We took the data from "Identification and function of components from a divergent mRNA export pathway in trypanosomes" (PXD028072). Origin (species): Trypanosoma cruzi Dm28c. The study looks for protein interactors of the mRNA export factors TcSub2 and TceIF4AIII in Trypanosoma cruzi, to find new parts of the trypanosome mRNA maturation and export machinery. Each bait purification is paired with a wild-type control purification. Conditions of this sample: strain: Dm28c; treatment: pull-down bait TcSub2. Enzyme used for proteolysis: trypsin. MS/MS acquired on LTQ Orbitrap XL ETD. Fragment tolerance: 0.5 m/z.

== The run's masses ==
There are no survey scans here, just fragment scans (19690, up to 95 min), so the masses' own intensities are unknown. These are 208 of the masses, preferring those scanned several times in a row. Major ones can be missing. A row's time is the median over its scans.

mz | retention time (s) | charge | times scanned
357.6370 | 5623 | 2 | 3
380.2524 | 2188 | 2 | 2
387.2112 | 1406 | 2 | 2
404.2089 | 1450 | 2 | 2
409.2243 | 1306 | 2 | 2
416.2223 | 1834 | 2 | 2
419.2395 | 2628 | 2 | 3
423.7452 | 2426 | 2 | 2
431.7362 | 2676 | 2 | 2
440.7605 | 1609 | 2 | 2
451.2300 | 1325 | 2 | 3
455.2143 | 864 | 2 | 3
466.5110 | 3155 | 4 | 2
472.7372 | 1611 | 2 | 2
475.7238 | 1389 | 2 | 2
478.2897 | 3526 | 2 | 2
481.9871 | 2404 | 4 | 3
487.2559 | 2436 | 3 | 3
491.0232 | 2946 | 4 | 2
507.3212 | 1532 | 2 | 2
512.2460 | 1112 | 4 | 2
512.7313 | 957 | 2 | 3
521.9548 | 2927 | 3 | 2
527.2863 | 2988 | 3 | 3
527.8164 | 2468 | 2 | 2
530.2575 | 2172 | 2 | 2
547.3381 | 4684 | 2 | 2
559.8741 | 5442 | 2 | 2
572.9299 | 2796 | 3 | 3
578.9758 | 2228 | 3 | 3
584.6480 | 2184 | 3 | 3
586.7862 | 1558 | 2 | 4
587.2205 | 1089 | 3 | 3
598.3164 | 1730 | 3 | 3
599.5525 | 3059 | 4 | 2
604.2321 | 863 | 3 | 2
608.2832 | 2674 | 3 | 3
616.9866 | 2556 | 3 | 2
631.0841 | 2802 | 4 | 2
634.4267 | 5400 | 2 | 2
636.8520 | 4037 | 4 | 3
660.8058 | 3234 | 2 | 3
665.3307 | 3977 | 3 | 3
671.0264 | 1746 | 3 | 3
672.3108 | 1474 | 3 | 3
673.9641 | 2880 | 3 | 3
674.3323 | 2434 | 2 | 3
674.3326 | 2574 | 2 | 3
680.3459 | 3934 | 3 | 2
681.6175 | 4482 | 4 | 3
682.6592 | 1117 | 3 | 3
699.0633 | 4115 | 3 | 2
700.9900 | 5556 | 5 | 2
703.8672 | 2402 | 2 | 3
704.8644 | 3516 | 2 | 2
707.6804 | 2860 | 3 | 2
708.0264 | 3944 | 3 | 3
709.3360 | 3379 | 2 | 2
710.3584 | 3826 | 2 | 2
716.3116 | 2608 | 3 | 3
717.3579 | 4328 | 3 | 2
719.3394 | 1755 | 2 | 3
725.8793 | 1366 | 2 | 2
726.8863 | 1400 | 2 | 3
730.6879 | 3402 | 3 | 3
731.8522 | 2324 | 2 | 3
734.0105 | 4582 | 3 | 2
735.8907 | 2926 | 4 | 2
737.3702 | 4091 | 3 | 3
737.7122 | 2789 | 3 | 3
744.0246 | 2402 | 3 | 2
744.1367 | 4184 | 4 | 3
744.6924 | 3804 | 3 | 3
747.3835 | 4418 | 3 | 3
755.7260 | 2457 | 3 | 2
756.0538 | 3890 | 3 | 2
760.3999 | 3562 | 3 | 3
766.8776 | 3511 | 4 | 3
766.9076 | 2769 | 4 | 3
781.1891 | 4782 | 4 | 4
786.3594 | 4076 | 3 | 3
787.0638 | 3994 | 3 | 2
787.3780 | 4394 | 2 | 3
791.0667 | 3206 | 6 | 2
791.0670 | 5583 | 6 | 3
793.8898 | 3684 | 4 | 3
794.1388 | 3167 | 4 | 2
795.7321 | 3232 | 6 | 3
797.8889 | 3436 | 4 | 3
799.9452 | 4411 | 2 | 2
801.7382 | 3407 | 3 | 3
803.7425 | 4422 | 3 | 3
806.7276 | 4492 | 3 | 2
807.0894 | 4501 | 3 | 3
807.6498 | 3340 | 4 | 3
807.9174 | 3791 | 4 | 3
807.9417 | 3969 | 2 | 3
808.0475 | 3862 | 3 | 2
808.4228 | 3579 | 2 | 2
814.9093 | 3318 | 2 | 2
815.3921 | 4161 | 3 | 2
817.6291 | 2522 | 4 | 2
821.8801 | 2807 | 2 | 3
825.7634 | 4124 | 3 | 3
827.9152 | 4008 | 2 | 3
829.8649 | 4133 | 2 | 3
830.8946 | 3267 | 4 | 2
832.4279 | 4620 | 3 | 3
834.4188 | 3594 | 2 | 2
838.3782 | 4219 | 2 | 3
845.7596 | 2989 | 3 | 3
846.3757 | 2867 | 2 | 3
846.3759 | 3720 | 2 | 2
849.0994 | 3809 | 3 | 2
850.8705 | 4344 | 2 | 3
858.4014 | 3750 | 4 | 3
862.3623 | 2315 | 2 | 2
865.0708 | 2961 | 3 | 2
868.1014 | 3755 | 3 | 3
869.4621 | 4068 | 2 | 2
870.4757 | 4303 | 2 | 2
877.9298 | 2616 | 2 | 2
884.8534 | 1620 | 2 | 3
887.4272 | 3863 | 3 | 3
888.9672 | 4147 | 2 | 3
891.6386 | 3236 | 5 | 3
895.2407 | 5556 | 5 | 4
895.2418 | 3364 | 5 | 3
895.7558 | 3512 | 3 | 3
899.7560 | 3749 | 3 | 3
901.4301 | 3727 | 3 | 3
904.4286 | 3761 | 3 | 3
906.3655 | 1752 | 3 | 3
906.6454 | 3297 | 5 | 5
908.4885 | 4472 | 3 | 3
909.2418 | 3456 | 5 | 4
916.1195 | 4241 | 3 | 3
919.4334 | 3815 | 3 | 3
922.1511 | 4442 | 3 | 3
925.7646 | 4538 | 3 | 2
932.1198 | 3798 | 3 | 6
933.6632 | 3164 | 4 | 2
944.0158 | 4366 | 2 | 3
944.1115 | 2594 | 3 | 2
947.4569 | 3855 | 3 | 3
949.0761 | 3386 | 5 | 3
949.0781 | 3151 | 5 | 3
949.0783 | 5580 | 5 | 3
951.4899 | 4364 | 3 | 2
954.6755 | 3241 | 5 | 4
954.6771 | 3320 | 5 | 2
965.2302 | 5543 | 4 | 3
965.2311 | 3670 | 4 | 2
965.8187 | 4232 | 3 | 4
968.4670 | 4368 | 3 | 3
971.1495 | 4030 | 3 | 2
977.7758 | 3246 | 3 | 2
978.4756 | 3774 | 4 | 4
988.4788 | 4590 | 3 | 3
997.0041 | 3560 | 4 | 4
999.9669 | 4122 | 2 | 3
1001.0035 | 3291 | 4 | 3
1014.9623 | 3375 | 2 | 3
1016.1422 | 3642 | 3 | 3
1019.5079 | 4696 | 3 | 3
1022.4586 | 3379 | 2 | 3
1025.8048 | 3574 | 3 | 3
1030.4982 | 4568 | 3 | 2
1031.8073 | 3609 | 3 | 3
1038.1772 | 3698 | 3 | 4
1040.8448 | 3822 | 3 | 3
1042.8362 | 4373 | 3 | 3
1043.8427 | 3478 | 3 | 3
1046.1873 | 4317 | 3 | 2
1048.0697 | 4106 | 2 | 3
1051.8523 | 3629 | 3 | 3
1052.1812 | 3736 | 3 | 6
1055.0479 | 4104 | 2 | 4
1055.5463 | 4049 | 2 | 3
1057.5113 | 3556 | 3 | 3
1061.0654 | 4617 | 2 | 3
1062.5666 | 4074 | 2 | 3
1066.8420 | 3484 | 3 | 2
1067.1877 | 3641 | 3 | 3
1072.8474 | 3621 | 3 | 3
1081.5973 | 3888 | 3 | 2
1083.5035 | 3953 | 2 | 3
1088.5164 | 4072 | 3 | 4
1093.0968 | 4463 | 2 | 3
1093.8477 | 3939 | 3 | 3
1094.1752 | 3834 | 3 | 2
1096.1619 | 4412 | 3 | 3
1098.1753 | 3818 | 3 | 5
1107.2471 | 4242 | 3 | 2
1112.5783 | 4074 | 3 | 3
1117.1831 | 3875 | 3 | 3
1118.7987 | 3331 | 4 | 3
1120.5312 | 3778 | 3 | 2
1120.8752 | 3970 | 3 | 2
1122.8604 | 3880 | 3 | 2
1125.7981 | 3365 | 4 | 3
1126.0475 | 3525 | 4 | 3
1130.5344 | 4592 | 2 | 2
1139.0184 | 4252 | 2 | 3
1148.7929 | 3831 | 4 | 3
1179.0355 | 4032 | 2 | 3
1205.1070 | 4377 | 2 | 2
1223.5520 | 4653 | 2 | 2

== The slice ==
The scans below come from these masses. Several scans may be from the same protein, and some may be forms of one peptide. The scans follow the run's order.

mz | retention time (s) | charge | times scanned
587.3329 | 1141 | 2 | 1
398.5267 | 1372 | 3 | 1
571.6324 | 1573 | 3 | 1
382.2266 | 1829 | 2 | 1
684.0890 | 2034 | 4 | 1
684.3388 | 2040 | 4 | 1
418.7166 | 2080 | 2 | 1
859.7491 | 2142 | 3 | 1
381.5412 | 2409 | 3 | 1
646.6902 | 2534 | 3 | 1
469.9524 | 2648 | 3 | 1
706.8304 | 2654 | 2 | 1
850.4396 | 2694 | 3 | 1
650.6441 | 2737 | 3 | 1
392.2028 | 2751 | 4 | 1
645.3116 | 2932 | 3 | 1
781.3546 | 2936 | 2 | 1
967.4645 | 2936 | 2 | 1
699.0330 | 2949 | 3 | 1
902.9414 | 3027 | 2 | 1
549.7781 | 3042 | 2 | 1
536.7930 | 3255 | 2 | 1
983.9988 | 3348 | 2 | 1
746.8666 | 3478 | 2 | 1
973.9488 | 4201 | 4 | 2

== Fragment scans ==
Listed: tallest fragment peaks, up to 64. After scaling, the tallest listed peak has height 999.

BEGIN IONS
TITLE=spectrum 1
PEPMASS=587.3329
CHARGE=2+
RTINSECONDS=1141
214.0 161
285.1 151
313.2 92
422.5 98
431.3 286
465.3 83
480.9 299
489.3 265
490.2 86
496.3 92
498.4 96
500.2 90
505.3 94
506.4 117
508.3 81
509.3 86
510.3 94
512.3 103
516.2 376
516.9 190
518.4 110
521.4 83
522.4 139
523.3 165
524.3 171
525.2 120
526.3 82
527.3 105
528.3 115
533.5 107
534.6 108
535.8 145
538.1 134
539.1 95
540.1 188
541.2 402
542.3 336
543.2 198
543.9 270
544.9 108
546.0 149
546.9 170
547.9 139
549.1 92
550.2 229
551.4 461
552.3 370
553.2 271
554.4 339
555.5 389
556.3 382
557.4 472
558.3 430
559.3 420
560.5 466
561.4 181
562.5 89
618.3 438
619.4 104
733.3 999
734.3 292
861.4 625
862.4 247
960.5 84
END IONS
Proposed sequence: AAAVKDESVKR (very high, 99%)
Explained peaks: y_4 489.3, y_5 618.3, y_6 733.3, y_7 861.4, y_7++ 431.3, y_8 960.5, y_8++ 480.9, y_9++ 516.2, b_3 214.0, b_4 313.2, a_6 528.3, a_4 or y_2-H2O 285.1, y_4 isotope 490.2, y_5 isotope 619.4, y_6 isotope 734.3, y_7 isotope 862.4

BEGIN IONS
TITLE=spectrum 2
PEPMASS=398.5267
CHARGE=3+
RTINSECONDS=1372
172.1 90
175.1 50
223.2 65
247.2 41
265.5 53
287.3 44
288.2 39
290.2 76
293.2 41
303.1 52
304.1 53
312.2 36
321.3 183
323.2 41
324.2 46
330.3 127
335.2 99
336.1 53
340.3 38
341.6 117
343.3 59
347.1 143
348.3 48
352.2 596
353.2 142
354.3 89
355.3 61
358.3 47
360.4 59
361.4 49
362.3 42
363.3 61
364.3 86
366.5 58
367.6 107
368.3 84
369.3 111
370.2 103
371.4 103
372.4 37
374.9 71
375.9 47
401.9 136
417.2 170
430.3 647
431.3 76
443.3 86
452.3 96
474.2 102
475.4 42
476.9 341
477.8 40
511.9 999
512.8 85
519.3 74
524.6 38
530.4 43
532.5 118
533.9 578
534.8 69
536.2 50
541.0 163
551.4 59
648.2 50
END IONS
Proposed sequence: GNYGVEENRR (high, 95%)
Explained peaks: y_1 175.1, y_5++ 352.2, y_6++ 401.9, y_7++ 430.3, y_8++ 511.9, b_2 172.1, b_3 335.2

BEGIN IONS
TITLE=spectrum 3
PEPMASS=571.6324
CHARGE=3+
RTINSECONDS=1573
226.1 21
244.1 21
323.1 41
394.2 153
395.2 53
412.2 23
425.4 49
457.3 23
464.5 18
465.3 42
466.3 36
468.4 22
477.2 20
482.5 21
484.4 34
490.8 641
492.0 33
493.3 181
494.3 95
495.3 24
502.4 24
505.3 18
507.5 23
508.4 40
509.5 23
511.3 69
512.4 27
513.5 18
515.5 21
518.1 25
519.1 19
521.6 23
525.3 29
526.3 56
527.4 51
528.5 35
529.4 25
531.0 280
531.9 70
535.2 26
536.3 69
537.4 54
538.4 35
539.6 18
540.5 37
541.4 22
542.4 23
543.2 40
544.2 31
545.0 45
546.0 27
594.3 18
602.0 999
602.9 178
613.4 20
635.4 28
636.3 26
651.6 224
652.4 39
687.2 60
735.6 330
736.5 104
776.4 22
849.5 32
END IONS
Proposed sequence: ENPAVAAPNPSAHGRPK (very high, 99%)
Explained peaks: y_4 457.3, y_5 594.3, y_8 849.5, y_10++ 531.0, y_12++ 602.0, y_13++ 651.6, b_4 412.2, b_5 511.3, b_4-H2O 394.2, b_5-H2O 493.3, y_15+++ or b_15+++ 490.8, y_15++ or b_15++ 735.6, b_5 isotope 512.4

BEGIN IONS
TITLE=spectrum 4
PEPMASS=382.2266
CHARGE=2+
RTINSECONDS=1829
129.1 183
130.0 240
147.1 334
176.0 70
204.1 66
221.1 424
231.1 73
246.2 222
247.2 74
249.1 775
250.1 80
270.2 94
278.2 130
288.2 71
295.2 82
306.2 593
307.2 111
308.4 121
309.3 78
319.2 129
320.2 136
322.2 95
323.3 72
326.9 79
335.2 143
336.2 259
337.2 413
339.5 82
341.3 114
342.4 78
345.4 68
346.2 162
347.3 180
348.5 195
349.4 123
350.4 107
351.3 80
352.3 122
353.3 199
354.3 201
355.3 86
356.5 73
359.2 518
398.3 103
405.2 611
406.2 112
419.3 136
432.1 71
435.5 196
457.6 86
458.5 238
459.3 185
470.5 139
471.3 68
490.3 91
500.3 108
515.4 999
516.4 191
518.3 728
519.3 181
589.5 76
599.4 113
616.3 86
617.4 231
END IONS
Proposed sequence: [Gln->pyro-Glu]-QHGVLVK (very high, 99%)
Explained peaks: y_1 147.1, y_2 246.2, y_3 359.2, y_4 458.5, y_5 515.4, y_6++ 326.9, b_2 249.1, b_3 306.2, b_4 405.2, b_5 518.3, b_6 617.4, y_3-H2O 341.3, b_2-H2O 231.1, b_3-H2O 288.2, b_6-H2O 599.4, a_2 221.1, a_3 278.2, b_4 isotope 406.2, y_5 isotope 516.4, b_5 isotope 519.3

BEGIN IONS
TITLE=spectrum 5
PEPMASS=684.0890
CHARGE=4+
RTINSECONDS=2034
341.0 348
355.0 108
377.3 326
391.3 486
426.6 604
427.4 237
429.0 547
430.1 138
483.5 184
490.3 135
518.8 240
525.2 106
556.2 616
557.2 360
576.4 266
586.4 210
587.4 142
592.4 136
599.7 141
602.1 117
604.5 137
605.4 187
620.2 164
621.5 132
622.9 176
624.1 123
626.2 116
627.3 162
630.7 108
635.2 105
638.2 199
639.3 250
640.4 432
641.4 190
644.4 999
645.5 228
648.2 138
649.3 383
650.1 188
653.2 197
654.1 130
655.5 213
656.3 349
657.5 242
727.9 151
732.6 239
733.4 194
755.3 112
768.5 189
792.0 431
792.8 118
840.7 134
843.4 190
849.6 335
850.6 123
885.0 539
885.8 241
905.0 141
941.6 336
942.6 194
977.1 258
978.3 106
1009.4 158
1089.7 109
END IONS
Proposed sequence: RYVAPGHAIADGAGQAGSQNQQPHFR (very high, 99%)
Explained peaks: y_4 556.2, y_13++ 727.9, y_15++ 792.0, y_16++ 849.6, y_17++ 885.0, y_18++ 941.6, y_19++ 977.1, b_4 490.3, b_6 644.4, b_8++ 426.6, b_11++ 576.4, b_13++ 640.4, b_16++ 768.5, b_22++ 1089.7, b_6-NH3 627.3, a_3 or b_7++ 391.3, b_18++ or y_16-H2O++ 840.7, b_6 isotope 645.5

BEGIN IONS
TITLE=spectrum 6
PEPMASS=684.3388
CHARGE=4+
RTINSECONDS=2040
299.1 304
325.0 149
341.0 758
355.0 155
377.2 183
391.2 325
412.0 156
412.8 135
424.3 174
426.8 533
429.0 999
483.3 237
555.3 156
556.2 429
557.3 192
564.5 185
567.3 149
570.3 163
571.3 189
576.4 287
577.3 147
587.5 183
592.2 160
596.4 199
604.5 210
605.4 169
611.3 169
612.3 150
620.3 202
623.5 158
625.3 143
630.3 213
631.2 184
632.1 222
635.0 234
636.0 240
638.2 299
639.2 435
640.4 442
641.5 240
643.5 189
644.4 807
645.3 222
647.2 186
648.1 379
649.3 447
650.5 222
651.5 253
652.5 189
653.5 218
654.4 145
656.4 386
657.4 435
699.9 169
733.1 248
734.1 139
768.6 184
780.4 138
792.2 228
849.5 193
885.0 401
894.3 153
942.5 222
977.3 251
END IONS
Proposed sequence: RYVAPGHAIADGAGQAGSQNQQPHFR with an M+1 precursor (high, 95%)
Explained peaks: y_4 556.2, y_16++ 849.5, y_17++ 885.0, y_19++ 977.3, b_6 644.4, b_8++ 426.8, b_11++ 576.4, b_13++ 640.4, b_15++ 733.1, b_16++ 768.6, b_5-NH3 570.3, a_3 or b_7++ 391.2, y_4 isotope 557.3, b_6 isotope 645.3

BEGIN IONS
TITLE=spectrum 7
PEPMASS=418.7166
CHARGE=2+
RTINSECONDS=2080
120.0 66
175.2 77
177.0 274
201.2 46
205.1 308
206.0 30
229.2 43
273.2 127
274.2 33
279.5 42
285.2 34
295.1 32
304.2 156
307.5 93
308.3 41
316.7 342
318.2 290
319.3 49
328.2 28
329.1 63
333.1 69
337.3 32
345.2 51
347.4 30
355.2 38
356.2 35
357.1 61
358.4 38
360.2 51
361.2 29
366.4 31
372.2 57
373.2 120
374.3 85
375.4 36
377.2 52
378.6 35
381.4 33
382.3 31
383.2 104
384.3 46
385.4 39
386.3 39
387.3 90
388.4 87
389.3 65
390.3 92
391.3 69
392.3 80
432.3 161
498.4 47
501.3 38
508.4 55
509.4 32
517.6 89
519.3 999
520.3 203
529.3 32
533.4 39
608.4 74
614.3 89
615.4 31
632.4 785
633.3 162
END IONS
Proposed sequence: GFLSQER (very high, 99%)
Explained peaks: y_1 175.2, y_2 304.2, y_3 432.3, y_4 519.3, y_5 632.4, y_5++ 316.7, y_6++ 390.3, b_2 205.1, b_3 318.2, b_5 533.4, y_4-H2O 501.3, y_5-H2O 614.3, b_4-H2O 387.3, a_2 177.0, F immonium 120.0, y_4 isotope 520.3, y_5 isotope 633.3

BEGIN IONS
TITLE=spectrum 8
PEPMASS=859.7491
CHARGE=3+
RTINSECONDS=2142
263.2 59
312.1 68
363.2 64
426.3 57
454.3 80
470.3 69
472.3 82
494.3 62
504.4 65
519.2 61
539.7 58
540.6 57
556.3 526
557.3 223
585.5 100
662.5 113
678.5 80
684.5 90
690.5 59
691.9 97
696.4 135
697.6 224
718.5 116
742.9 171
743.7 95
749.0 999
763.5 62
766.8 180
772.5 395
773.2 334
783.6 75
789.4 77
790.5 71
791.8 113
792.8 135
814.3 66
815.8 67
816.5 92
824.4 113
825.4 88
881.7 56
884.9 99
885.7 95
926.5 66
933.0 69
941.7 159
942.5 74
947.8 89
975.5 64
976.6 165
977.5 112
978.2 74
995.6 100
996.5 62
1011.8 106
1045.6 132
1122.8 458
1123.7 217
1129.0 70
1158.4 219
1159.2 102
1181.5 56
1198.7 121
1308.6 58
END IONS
Against scan 5, the neutral mass is about 156.10 Da lighter. Shared peaks include scan 5's y_4, y_15++, y_17++ and y_18++. Shifted by that mass, divided by the ion's charge: scan 5's b_22++ to 1011.8 (b_21++ here).
Proposed sequence: YVAPGHAIADGAGQAGSQNQQPHFR (very high, 99%)
Explained peaks: y_4 556.3, y_5 684.5, y_7 926.5, y_10 1198.7, y_14++ 763.5, y_15++ 791.8, y_17++ 884.9, y_18++ 941.7, y_20++ 1045.6, y_20+++ 697.6, y_22++ 1122.8, y_22+++ 749.0, y_23++ 1158.4, y_23+++ 772.5, b_2 263.2, b_7 696.4, b_10 995.6, b_14 1308.6, b_20++ 947.8, b_21++ 1011.8, y_10-NH3 1181.5, b_5-H2O 470.3, b_7-H2O 678.5, y_4 isotope 557.3, b_10 isotope 996.5

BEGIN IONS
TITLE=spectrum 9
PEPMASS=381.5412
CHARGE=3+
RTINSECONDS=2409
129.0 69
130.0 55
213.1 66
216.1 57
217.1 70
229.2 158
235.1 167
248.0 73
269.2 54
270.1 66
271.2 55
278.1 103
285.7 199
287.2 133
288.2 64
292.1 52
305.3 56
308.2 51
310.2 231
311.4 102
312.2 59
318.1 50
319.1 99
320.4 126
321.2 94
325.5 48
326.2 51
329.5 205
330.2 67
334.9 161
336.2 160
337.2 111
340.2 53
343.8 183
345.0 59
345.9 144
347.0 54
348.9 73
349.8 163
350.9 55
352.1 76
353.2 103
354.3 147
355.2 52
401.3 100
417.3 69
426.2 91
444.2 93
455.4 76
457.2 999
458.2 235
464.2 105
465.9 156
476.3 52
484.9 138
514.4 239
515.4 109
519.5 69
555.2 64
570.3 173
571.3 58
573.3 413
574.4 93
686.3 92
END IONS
Proposed sequence: SKVEELFYK (very high, 99%)
Explained peaks: y_2 310.2, y_3 457.2, y_3++ 229.2, y_4 570.3, y_4++ 285.7, y_7++ 464.2, b_2 216.1, b_4 444.2, b_5 573.3, b_6 686.3, b_6++ 343.8, b_7++ 417.3, y_1-H2O 129.0, y_2-H2O 292.1, b_6-H2O++ 334.9, b_5++ or a_3 287.2, y_3 isotope 458.2, y_4 isotope 571.3, b_5 isotope 574.4

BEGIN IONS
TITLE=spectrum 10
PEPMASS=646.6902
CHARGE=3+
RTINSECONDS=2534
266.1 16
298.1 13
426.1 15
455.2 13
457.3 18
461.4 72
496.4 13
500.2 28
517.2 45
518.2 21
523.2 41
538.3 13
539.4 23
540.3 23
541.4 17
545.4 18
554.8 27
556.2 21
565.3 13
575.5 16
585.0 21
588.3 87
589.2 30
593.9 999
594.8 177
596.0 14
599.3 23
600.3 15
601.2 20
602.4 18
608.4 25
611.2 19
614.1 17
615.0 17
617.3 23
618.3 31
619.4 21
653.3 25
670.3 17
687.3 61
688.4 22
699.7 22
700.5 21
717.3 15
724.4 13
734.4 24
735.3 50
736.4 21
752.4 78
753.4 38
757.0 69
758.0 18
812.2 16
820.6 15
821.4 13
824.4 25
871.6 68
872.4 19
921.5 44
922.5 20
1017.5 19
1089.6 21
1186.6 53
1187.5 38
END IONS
Proposed sequence: PVTQNLVPPAPHVAPSTGR (very high, 99%)
Explained peaks: y_5 517.2, y_6 588.3, y_7 687.3, y_8 824.4, y_9 921.5, y_9++ 461.4, y_11 1089.6, y_12 1186.6, y_12++ 593.9, y_15++ 757.0, y_17++ 871.6, b_5 540.3, b_6 653.3, b_7 752.4, b_5-NH3 523.2, b_7-H2O 734.4, b_7-NH3 735.3, b_12-H2O++ 617.3, y_5 isotope 518.2, y_6 isotope 589.2, y_7 isotope 688.4, b_7-NH3 isotope 736.4, b_7 isotope 753.4, y_9 isotope 922.5, y_12 isotope 1187.5

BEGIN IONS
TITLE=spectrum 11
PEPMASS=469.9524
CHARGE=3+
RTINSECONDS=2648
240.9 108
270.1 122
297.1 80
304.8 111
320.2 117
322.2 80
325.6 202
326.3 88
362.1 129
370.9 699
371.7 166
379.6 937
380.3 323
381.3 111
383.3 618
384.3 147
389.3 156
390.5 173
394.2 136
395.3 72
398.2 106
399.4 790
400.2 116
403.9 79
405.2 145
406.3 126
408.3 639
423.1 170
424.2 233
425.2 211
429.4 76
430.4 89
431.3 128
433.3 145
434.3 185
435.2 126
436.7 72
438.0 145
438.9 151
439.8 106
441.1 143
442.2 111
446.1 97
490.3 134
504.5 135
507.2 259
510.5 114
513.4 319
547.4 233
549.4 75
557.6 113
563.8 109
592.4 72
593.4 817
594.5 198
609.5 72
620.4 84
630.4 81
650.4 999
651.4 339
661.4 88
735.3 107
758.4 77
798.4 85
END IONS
Proposed sequence: RIIPLGPNGTLTR (very high, 99%)
Explained peaks: y_3 389.3, y_4 490.3, y_5 547.4, y_6 661.4, y_7 758.4, y_7++ 379.6, y_8++ 408.3, y_10++ 513.4, b_2 270.1, b_3 383.3, b_4++ 240.9, b_5 593.4, b_6 650.4, b_8++ 431.3, b_10++ 510.5, b_3 isotope 384.3, b_5 isotope 594.5, b_6 isotope 651.4

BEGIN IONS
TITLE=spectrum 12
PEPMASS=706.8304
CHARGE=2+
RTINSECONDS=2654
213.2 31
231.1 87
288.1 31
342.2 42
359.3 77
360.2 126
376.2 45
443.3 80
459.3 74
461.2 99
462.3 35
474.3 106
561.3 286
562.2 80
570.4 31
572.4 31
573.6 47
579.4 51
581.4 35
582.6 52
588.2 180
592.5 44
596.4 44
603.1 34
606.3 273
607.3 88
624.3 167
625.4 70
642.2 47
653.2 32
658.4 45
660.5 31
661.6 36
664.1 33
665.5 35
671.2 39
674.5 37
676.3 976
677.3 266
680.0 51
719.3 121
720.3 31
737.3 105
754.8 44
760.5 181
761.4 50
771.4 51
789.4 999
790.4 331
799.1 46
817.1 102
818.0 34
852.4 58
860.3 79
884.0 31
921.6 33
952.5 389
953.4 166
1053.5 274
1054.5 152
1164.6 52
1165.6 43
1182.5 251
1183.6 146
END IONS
Proposed sequence: TEETYIDSDALR (very high, 99%)
Explained peaks: y_2 288.1, y_3 359.3, y_4 474.3, y_5 561.3, y_6 676.3, y_7 789.4, y_8 952.5, y_9 1053.5, y_10 1182.5, b_2 231.1, b_3 360.2, b_4 461.2, b_5 624.3, b_6 737.3, b_7 852.4, y_6-H2O 658.4, y_7-H2O 771.4, y_10-H2O 1164.6, b_2-H2O 213.2, b_4-H2O 443.3, b_5-H2O 606.3, b_6-H2O 719.3, a_5 596.4, b_4 isotope 462.3, y_5 isotope 562.2, b_5-H2O isotope 607.3, b_5 isotope 625.4, y_6 isotope 677.3, b_6-H2O isotope 720.3, y_7 isotope 790.4, y_8 isotope 953.4, y_10 isotope 1183.6

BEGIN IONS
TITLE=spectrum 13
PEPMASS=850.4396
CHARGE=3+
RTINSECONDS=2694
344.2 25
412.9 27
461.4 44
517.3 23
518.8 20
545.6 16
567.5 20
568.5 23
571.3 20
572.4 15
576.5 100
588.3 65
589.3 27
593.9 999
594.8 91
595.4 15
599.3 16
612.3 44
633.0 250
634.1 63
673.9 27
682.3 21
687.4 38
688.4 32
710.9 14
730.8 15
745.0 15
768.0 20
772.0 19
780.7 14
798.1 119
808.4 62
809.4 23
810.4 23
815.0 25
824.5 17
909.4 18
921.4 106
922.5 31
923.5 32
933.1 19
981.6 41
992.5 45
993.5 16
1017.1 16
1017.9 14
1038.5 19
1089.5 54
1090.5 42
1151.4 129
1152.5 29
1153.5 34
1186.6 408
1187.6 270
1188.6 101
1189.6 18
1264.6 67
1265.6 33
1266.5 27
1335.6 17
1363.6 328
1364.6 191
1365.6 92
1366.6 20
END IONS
Compared with scan 10, the neutral mass is about 611.25 Da heavier. Shared peaks include scan 10's y_5, y_6, y_7, y_9, y_11, y_12 and y_12++. Moved by the same mass: that scan's b_5 to 1151.4 (b_10 here), b_6 to 1264.6 (b_11 here), b_7 to 1363.6 (b_12 here).
Proposed sequence: [Gln->pyro-Glu]-QSC[Carbamidomethyl]PRPVTQNLVPPAPHVAPSTGR (very high, 99%)
Explained peaks: y_5 517.3, y_6 588.3, y_7 687.4, y_7++ 344.2, y_8++ 412.9, y_9 921.4, y_10 992.5, y_11 1089.5, y_12 1186.6, y_12++ 593.9, b_5 612.3, b_7 808.4, b_10 1151.4, b_10++ 576.5, b_11 1264.6, b_11++ 633.0, b_12 1363.6, b_12++ 682.3, b_15++ 815.0, b_18++ 981.6, y_6 isotope 589.3, b_7 isotope 809.4, y_9 isotope 922.5, y_10 isotope 993.5, y_11 isotope 1090.5, b_10 isotope 1152.5, y_12 isotope 1187.6, b_11 isotope 1265.6, b_12 isotope 1364.6

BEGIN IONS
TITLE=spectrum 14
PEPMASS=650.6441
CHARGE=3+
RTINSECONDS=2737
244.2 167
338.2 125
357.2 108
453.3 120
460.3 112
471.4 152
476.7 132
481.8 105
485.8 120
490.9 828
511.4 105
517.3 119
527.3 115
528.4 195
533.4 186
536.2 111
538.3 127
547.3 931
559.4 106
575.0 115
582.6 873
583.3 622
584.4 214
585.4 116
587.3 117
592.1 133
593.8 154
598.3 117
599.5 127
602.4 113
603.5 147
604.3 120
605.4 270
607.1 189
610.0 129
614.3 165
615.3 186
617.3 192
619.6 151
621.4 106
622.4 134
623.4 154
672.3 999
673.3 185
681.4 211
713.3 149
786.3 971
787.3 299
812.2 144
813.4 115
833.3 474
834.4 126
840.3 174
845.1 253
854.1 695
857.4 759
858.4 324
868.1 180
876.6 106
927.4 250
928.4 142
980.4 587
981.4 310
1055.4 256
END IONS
Proposed sequence: M[Oxidation]LKDAEEFLANPDSEPK (very high, 99%)
Explained peaks: y_2 244.2, y_4 460.3, y_6 672.3, y_7 786.3, y_8 857.4, y_9++ 485.8, y_10++ 559.4, b_7 833.3, b_8 980.4, b_8++ 490.9, b_9++ 547.3, b_10++ 582.6, b_15++ 854.1, b_8-H2O++ 481.8, b_9-H2O++ 538.3, y_6 isotope 673.3, y_7 isotope 787.3, b_7 isotope 834.4, y_8 isotope 858.4, b_8 isotope 981.4

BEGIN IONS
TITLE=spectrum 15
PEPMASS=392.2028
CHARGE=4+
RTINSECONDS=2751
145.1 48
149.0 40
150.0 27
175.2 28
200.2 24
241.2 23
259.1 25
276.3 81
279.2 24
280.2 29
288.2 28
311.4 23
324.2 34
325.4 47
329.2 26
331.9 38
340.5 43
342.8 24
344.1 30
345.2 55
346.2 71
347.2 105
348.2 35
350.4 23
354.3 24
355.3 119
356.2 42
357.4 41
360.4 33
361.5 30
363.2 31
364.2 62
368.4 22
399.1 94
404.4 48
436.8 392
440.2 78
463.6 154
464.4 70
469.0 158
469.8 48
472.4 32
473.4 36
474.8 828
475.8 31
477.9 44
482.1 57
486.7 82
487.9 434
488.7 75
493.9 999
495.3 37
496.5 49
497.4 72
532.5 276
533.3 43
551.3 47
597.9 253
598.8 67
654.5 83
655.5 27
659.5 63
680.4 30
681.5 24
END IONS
Proposed sequence: SGNLMHFVEFTKR (very high, 99%)
Explained peaks: y_1 175.2, y_3 404.4, y_4 551.3, y_4++ 276.3, y_5 680.4, y_7++ 463.6, y_8++ 532.5, y_9++ 597.9, y_9+++ 399.1, y_10++ 654.5, y_10+++ 436.8, y_11+++ 474.8, y_12+++ 493.9, b_2 145.1, b_3 259.1, b_4-NH3 or y_8+++ 355.3

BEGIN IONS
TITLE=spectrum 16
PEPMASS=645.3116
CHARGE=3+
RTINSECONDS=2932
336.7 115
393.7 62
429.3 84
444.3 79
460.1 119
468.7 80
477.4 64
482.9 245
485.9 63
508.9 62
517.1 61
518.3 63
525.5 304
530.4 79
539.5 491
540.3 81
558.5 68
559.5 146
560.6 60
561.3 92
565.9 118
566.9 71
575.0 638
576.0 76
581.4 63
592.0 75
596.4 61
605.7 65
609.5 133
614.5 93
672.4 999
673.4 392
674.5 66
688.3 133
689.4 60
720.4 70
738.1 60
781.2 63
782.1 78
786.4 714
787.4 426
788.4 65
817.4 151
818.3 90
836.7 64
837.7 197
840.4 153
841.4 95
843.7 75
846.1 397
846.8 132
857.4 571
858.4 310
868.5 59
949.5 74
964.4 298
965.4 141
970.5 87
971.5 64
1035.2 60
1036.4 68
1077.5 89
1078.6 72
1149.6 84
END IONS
Against scan 14, this peptide measures about 16.00 Da lighter. Shared peaks include scan 14's y_4, y_6, y_7, y_8, y_9++ and y_10++. Shifted by that mass, divided by the ion's charge: that scan's b_7 to 817.4, b_8 to 964.4, b_8++ to 482.9, b_9++ to 539.5, b_10++ to 575.0.
Proposed sequence: MLKDAEEFLANPDSEPK (very high, 99%)
Explained peaks: y_4 460.1, y_6 672.4, y_6++ 336.7, y_7 786.4, y_7++ 393.7, y_8 857.4, y_8++ 429.3, y_9 970.5, y_9++ 485.9, y_10++ 559.5, b_7 817.4, b_8 964.4, b_8++ 482.9, b_9 1077.5, b_9++ 539.5, b_10++ 575.0, b_13++ 738.1, b_15++ 846.1, y_8-NH3 840.4, b_10-H2O++ 565.9, b_6 or y_12++ 688.3, y_6 isotope 673.4, y_7 isotope 787.4, b_7 isotope 818.3, y_8-NH3 isotope 841.4, y_8 isotope 858.4, b_8 isotope 965.4, y_9 isotope 971.5, b_9 isotope 1078.6

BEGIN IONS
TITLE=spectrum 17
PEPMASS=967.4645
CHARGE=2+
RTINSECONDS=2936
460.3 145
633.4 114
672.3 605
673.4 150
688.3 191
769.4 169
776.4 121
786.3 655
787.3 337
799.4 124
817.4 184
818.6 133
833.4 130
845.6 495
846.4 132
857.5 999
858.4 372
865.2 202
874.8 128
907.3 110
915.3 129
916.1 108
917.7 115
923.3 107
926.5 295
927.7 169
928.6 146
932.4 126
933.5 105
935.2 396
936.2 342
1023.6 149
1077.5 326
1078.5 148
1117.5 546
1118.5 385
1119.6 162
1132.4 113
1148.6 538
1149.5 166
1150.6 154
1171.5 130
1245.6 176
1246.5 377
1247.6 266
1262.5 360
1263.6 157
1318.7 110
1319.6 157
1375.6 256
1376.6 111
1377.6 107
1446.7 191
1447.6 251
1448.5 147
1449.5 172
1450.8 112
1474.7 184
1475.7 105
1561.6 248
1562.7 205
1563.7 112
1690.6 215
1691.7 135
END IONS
The same neutral mass as scan 16, in a different charge state and at about the same time. The peaks in common include scan 16's b_7, b_9, y_4, y_6, y_7 and y_8.
Proposed sequence: MLKDAEEFLANPDSEPK (very high, 99%)
Explained peaks: y_4 460.3, y_6 672.3, y_7 786.3, y_8 857.5, y_10 1117.5, y_11 1246.5, y_12 1375.6, y_13 1446.7, y_15++ 845.6, b_6 688.3, b_7 817.4, b_9 1077.5, b_10 1148.6, b_11 1262.5, b_13 1474.7, b_15 1690.6, y_7-NH3 769.4, b_7-H2O 799.4, b_11-NH3 1245.6, y_14 or b_14 1561.6, y_6 isotope 673.4, y_7 isotope 787.3, y_8 isotope 858.4, b_9 isotope 1078.5, y_10 isotope 1118.5, b_10 isotope 1149.5, y_11 isotope 1247.6, b_11 isotope 1263.6, y_12 isotope 1376.6, b_13 isotope 1475.7, b_15 isotope 1691.7

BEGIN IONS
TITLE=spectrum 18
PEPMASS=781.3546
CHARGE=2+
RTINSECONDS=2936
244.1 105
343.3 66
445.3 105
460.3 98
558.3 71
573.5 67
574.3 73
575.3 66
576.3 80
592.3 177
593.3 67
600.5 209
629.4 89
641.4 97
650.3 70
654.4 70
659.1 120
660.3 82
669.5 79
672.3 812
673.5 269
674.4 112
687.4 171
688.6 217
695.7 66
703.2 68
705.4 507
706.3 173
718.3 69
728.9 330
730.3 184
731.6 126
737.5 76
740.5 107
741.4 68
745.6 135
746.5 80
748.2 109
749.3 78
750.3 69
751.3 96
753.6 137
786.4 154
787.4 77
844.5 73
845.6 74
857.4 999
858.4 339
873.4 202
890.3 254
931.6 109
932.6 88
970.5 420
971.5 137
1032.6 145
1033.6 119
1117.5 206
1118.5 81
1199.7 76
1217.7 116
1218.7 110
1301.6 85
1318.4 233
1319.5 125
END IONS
Against scan 16, this peptide measures about 372.22 Da lighter. The peaks in common include scan 16's y_4, y_6, y_7, y_8 and y_9. Shifted by that mass: that scan's b_7 to 445.3 (b_4 here), b_8 to 592.3 (b_5 here), b_9 to 705.4 (b_6 here).
Proposed sequence: DAEEFLANPDSEPK (very high, 99%)
Explained peaks: y_2 244.1, y_4 460.3, y_6 672.3, y_7 786.4, y_8 857.4, y_9 970.5, y_10 1117.5, y_12++ 688.6, b_4 445.3, b_5 592.3, b_6 705.4, b_8 890.3, y_5-NH3 558.3, y_6-H2O 654.4, b_5-H2O 574.3, b_6-H2O 687.4, b_8-NH3 873.4, b_12-NH3 1301.6, b_5 isotope 593.3, y_6 isotope 673.5, b_6 isotope 706.3, y_7 isotope 787.4, y_8 isotope 858.4, y_9 isotope 971.5, y_10 isotope 1118.5

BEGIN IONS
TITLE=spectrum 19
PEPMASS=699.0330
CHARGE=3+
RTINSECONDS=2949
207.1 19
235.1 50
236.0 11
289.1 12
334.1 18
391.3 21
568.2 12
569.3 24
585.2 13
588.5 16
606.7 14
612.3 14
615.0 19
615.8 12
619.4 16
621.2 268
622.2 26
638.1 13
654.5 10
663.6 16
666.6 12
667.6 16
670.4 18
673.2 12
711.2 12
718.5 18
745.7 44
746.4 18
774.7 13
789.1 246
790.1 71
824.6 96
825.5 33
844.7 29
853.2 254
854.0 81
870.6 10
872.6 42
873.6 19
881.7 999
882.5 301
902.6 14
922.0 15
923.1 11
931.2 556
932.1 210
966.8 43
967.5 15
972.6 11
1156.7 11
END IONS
Proposed sequence: YAVGGASNTVC[Carbamidomethyl]LLAVSAEGKK (very high, 99%)
Explained peaks: y_14++ 745.7, y_15++ 789.1, y_16++ 824.6, y_17++ 853.2, y_17+++ 569.3, y_18++ 881.7, y_19++ 931.2, y_19+++ 621.2, b_2 235.1, b_4 391.3, y_18-H2O++ 872.6

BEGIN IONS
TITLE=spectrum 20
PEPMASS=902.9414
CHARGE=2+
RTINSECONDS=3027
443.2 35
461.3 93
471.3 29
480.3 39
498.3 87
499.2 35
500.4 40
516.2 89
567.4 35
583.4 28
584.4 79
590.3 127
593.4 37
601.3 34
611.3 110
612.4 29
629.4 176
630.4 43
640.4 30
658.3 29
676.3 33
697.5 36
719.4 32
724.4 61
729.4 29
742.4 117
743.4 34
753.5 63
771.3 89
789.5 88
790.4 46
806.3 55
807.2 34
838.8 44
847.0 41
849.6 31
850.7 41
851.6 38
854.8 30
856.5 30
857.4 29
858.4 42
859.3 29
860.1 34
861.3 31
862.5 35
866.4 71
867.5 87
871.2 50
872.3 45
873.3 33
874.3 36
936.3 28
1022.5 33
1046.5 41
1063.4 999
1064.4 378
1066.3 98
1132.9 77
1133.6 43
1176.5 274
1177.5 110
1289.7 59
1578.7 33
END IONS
Proposed sequence: LISSDLLC[Carbamidomethyl]PSEESAQR (very high, 98%)
Explained peaks: y_4 461.3, y_5 590.3, y_6 719.4, y_7 806.3, y_9 1063.4, y_10 1176.5, y_11 1289.7, y_14 1578.7, b_5 516.2, b_6 629.4, b_7 742.4, y_9-NH3 1046.5, b_5-H2O 498.3, b_6-H2O 611.3, b_7-H2O 724.4, a_6 601.3, b_6-H2O isotope 612.4, b_6 isotope 630.4, b_7 isotope 743.4, y_7 isotope 807.2, y_9 isotope 1064.4, y_10 isotope 1177.5

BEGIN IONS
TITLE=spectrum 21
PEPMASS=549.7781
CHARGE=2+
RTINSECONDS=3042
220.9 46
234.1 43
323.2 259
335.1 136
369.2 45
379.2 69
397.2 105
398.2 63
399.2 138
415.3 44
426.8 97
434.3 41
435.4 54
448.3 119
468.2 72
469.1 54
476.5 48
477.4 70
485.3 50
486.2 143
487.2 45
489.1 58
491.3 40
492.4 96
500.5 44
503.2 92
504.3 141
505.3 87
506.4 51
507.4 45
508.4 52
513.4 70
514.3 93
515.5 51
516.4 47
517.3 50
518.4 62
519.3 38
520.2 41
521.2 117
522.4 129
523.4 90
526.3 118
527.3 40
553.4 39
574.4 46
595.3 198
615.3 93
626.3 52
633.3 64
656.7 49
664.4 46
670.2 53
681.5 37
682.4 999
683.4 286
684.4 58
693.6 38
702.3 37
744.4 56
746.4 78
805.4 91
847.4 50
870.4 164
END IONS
Proposed sequence: EVGMSFLTSK (very high, 99%)
Explained peaks: y_2 234.1, y_3 335.1, y_4 448.3, y_5 595.3, y_6 682.4, y_8 870.4, b_5 504.3, y_6-H2O 664.4, y_8-H2O++ 426.8, b_4-H2O 399.2, b_5-H2O 486.2, b_6-H2O 633.3, b_7-H2O 746.4, b_8-H2O 847.4, b_5-H2O isotope 487.2, y_6 isotope 683.4

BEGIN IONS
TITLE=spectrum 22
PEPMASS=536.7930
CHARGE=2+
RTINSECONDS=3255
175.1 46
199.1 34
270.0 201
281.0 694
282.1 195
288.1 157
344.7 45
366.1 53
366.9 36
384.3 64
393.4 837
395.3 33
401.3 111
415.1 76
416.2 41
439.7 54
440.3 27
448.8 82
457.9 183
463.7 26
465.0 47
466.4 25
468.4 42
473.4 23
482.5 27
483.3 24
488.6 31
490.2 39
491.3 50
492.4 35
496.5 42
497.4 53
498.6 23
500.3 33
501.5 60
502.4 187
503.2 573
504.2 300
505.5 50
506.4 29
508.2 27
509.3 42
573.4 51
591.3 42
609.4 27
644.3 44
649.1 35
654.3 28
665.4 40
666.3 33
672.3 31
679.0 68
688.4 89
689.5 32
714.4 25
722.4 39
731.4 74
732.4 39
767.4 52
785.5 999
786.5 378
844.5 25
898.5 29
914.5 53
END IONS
Proposed sequence: ASEPWTLLR (very high, 99%)
Explained peaks: y_1 175.1, y_3 401.3, y_4 502.4, y_5 688.4, y_6 785.5, y_6++ 393.4, y_7 914.5, y_7++ 457.9, b_6 672.3, b_8 898.5, y_7-H2O++ 448.8, b_3-H2O 270.0, b_6-H2O 654.3, a_6 644.3, b_3 or y_2 288.1, y_5 isotope 689.5, y_6 isotope 786.5

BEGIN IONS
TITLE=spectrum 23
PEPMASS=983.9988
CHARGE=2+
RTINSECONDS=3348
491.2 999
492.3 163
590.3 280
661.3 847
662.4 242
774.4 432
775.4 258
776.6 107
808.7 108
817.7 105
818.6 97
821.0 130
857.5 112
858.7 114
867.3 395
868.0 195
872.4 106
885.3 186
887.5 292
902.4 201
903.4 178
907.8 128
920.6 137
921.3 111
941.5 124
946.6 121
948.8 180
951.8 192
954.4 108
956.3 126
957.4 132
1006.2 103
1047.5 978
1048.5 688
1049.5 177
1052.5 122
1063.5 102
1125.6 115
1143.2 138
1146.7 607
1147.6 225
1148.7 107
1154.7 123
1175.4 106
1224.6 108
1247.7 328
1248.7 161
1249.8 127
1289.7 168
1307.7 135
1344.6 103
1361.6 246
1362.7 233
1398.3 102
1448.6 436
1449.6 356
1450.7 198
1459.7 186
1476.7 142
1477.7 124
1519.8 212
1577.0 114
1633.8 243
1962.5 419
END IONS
Proposed sequence: YAVGGASNTVC[Carbamidomethyl]LLAVSAEGK (very high, 99%)
Explained peaks: y_5 491.2, y_6 590.3, y_7 661.3, y_8 774.4, y_9 887.5, y_10 1047.5, y_11 1146.7, y_12 1247.7, y_13 1361.6, y_14 1448.6, y_15 1519.8, y_17 1633.8, y_18++ 867.3, b_10 920.6, b_15 1476.7, y_13-NH3 1344.6, b_15-NH3 1459.7, a_11 1052.5, b_10-H2O or y_19++ 902.4, y_5 isotope 492.3, y_7 isotope 662.4, y_8 isotope 775.4, y_10 isotope 1048.5, y_11 isotope 1147.6, y_12 isotope 1248.7, y_13 isotope 1362.7, y_14 isotope 1449.6, b_15 isotope 1477.7

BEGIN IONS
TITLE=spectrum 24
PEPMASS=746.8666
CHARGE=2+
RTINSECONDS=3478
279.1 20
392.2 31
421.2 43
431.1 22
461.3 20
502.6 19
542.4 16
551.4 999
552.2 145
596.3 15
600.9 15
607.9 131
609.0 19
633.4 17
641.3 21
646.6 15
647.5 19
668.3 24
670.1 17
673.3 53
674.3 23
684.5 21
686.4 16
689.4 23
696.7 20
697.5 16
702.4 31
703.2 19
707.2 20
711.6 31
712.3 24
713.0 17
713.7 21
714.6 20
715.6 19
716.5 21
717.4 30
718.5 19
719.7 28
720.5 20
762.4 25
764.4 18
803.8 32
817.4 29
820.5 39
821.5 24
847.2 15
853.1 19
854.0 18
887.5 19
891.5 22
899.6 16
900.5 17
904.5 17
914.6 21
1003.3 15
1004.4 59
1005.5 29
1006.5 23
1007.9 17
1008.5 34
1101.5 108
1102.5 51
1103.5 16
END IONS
Proposed sequence: MFLPPSFPDTNAR (high, 90%)
Explained peaks: y_10 1101.5, y_10++ 551.4, y_11++ 607.9, b_2 279.1, b_3 392.2, y_10 isotope 1102.5

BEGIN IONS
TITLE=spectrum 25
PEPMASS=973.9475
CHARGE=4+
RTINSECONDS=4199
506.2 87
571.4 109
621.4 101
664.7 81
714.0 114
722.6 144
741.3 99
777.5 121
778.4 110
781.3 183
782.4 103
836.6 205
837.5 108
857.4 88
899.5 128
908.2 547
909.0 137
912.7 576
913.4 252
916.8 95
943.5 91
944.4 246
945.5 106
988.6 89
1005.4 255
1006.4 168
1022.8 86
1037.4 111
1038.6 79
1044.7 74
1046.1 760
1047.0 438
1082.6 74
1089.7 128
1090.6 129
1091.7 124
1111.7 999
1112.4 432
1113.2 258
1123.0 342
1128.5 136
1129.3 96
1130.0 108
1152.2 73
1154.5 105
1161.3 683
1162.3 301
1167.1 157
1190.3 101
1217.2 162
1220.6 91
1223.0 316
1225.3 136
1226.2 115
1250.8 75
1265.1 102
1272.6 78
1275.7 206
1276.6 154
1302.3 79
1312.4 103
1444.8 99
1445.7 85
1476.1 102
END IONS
Proposed sequence: DLPANPLNGLPGLATQVMPVDREEC[Carbamidomethyl]NFYC[Carbamidomethyl]DAC[Carbamidomethyl]QK (high, 90%)
Explained peaks: y_4 506.2, y_5 621.4, y_6 781.3, y_7 944.4, y_16++ 1046.1, y_17++ 1111.7, y_18++ 1161.3, y_19++ 1225.3, y_20++ 1275.7, y_29+++ 1128.5, b_10 1005.4, b_13 1272.6, b_17++ 836.6, b_24++ 1265.1, y_18-H2O++ 1152.2, y_21-H2O++ 1302.3, b_15 or y_24++ 1444.8, y_6 isotope 782.4, y_7 isotope 945.5, b_10 isotope 1006.4

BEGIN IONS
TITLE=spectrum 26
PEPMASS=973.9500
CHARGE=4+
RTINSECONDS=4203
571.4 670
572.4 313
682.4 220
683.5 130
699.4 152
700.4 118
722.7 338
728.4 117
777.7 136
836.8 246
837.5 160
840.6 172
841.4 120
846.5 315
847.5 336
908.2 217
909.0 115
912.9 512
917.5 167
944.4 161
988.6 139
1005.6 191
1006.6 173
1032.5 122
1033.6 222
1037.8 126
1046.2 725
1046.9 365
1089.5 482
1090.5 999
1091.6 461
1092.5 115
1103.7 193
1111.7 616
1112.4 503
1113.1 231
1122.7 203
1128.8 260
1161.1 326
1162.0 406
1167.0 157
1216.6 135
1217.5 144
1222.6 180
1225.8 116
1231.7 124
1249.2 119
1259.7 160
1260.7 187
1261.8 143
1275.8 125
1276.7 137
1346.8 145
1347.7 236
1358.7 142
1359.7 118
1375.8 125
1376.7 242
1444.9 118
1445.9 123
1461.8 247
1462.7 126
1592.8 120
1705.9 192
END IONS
Same precursor as scan 25 and at about the same time. The peaks in common include scan 25's b_10, b_17++, y_7, y_16++, y_17++, y_18++ and y_20++.
Proposed sequence: DLPANPLNGLPGLATQVMPVDREEC[Carbamidomethyl]NFYC[Carbamidomethyl]DAC[Carbamidomethyl]QK (high, 90%)
Explained peaks: y_7 944.4, y_16++ 1046.2, y_17++ 1111.7, y_18++ 1161.1, y_20++ 1275.8, b_10 1005.6, b_17++ 836.8, y_24++ or b_15 1444.9

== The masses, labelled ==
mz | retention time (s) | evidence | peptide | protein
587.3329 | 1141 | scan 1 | AAAVKDESVKR | Present in the outer mitochondrial membrane proteome 22 (A0A2V2VUD0)
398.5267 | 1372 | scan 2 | GNYGVEENRR | C2H2-type domain-containing protein (V5BKE4)
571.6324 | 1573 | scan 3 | ENPAVAAPNPSAHGRPK | C2H2-type domain-containing protein (V5BKE4)
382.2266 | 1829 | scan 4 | [Gln->pyro-Glu]-QHGVLVK | C2H2-type domain-containing protein (V5BKE4)
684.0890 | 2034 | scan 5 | RYVAPGHAIADGAGQAGSQNQQPHFR | C2H2-type domain-containing protein (V5BKE4)
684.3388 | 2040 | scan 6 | RYVAPGHAIADGAGQAGSQNQQPHFR with an M+1 precursor | C2H2-type domain-containing protein (V5BKE4)
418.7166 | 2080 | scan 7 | GFLSQER | C2H2-type domain-containing protein (V5BKE4)
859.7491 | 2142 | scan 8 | YVAPGHAIADGAGQAGSQNQQPHFR | C2H2-type domain-containing protein (V5BKE4)
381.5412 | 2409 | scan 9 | SKVEELFYK | C2H2-type domain-containing protein (V5BKE4)
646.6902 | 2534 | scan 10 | PVTQNLVPPAPHVAPSTGR | C2H2-type domain-containing protein (V5BKE4)
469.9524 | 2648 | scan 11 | RIIPLGPNGTLTR | C2H2-type domain-containing protein (V5BKE4)
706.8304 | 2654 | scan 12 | TEETYIDSDALR | C2H2-type domain-containing protein (V5BKE4)
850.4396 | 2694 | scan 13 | [Gln->pyro-Glu]-QSC[Carbamidomethyl]PRPVTQNLVPPAPHVAPSTGR | C2H2-type domain-containing protein (V5BKE4)
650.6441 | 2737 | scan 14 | M[Oxidation]LKDAEEFLANPDSEPK | Present in the outer mitochondrial membrane proteome 22 (A0A2V2VUD0)
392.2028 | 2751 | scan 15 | SGNLMHFVEFTKR | Present in the outer mitochondrial membrane proteome 22 (A0A2V2VUD0)
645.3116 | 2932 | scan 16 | MLKDAEEFLANPDSEPK | Present in the outer mitochondrial membrane proteome 22 (A0A2V2VUD0)
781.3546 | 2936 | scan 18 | DAEEFLANPDSEPK | Present in the outer mitochondrial membrane proteome 22 (A0A2V2VUD0)
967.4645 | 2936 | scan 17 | MLKDAEEFLANPDSEPK | Present in the outer mitochondrial membrane proteome 22 (A0A2V2VUD0)
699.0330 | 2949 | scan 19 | YAVGGASNTVC[Carbamidomethyl]LLAVSAEGKK | Present in the outer mitochondrial membrane proteome 22 (A0A2V2VUD0)
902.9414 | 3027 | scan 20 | LISSDLLC[Carbamidomethyl]PSEESAQR | C2H2-type domain-containing protein (V5BKE4)
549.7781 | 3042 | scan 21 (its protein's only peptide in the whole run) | EVGMSFLTSK | High mobility group protein (V5B1M8) (rests on one peptide)
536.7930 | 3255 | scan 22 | ASEPWTLLR | Present in the outer mitochondrial membrane proteome 22 (A0A2V2VUD0)
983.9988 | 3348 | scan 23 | YAVGGASNTVC[Carbamidomethyl]LLAVSAEGK | Present in the outer mitochondrial membrane proteome 22 (A0A2V2VUD0)
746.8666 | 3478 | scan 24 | MFLPPSFPDTNAR | C2H2-type domain-containing protein (V5BKE4)
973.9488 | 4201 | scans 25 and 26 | DLPANPLNGLPGLATQVMPVDREEC[Carbamidomethyl]NFYC[Carbamidomethyl]DAC[Carbamidomethyl]QK | C2H2-type domain-containing protein (V5BKE4)

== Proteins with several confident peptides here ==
- Scans 1, 14, 15, 16, 17, 18, 19, 22 and 23: 7 peptides of Present in the outer mitochondrial membrane proteome 22 (C4B63_9g383, A0A2V2VUD0). These scans cover residues 684-713, 737-749, 756-766 and 774-790 of its 792 residues.
- Scans 2, 3, 4, 5, 6, 7, 8, 9, 10, 11, 12, 13, 20, 24, 25 and 26: 14 peptides of C2H2-type domain-containing protein (TCDM_03018, V5BKE4). These scans cover residues 22-37, 40-89, 103-112, 118-130, 143-183, 249-257, 274-280, 285-296 and 355-384 of its 462 residues.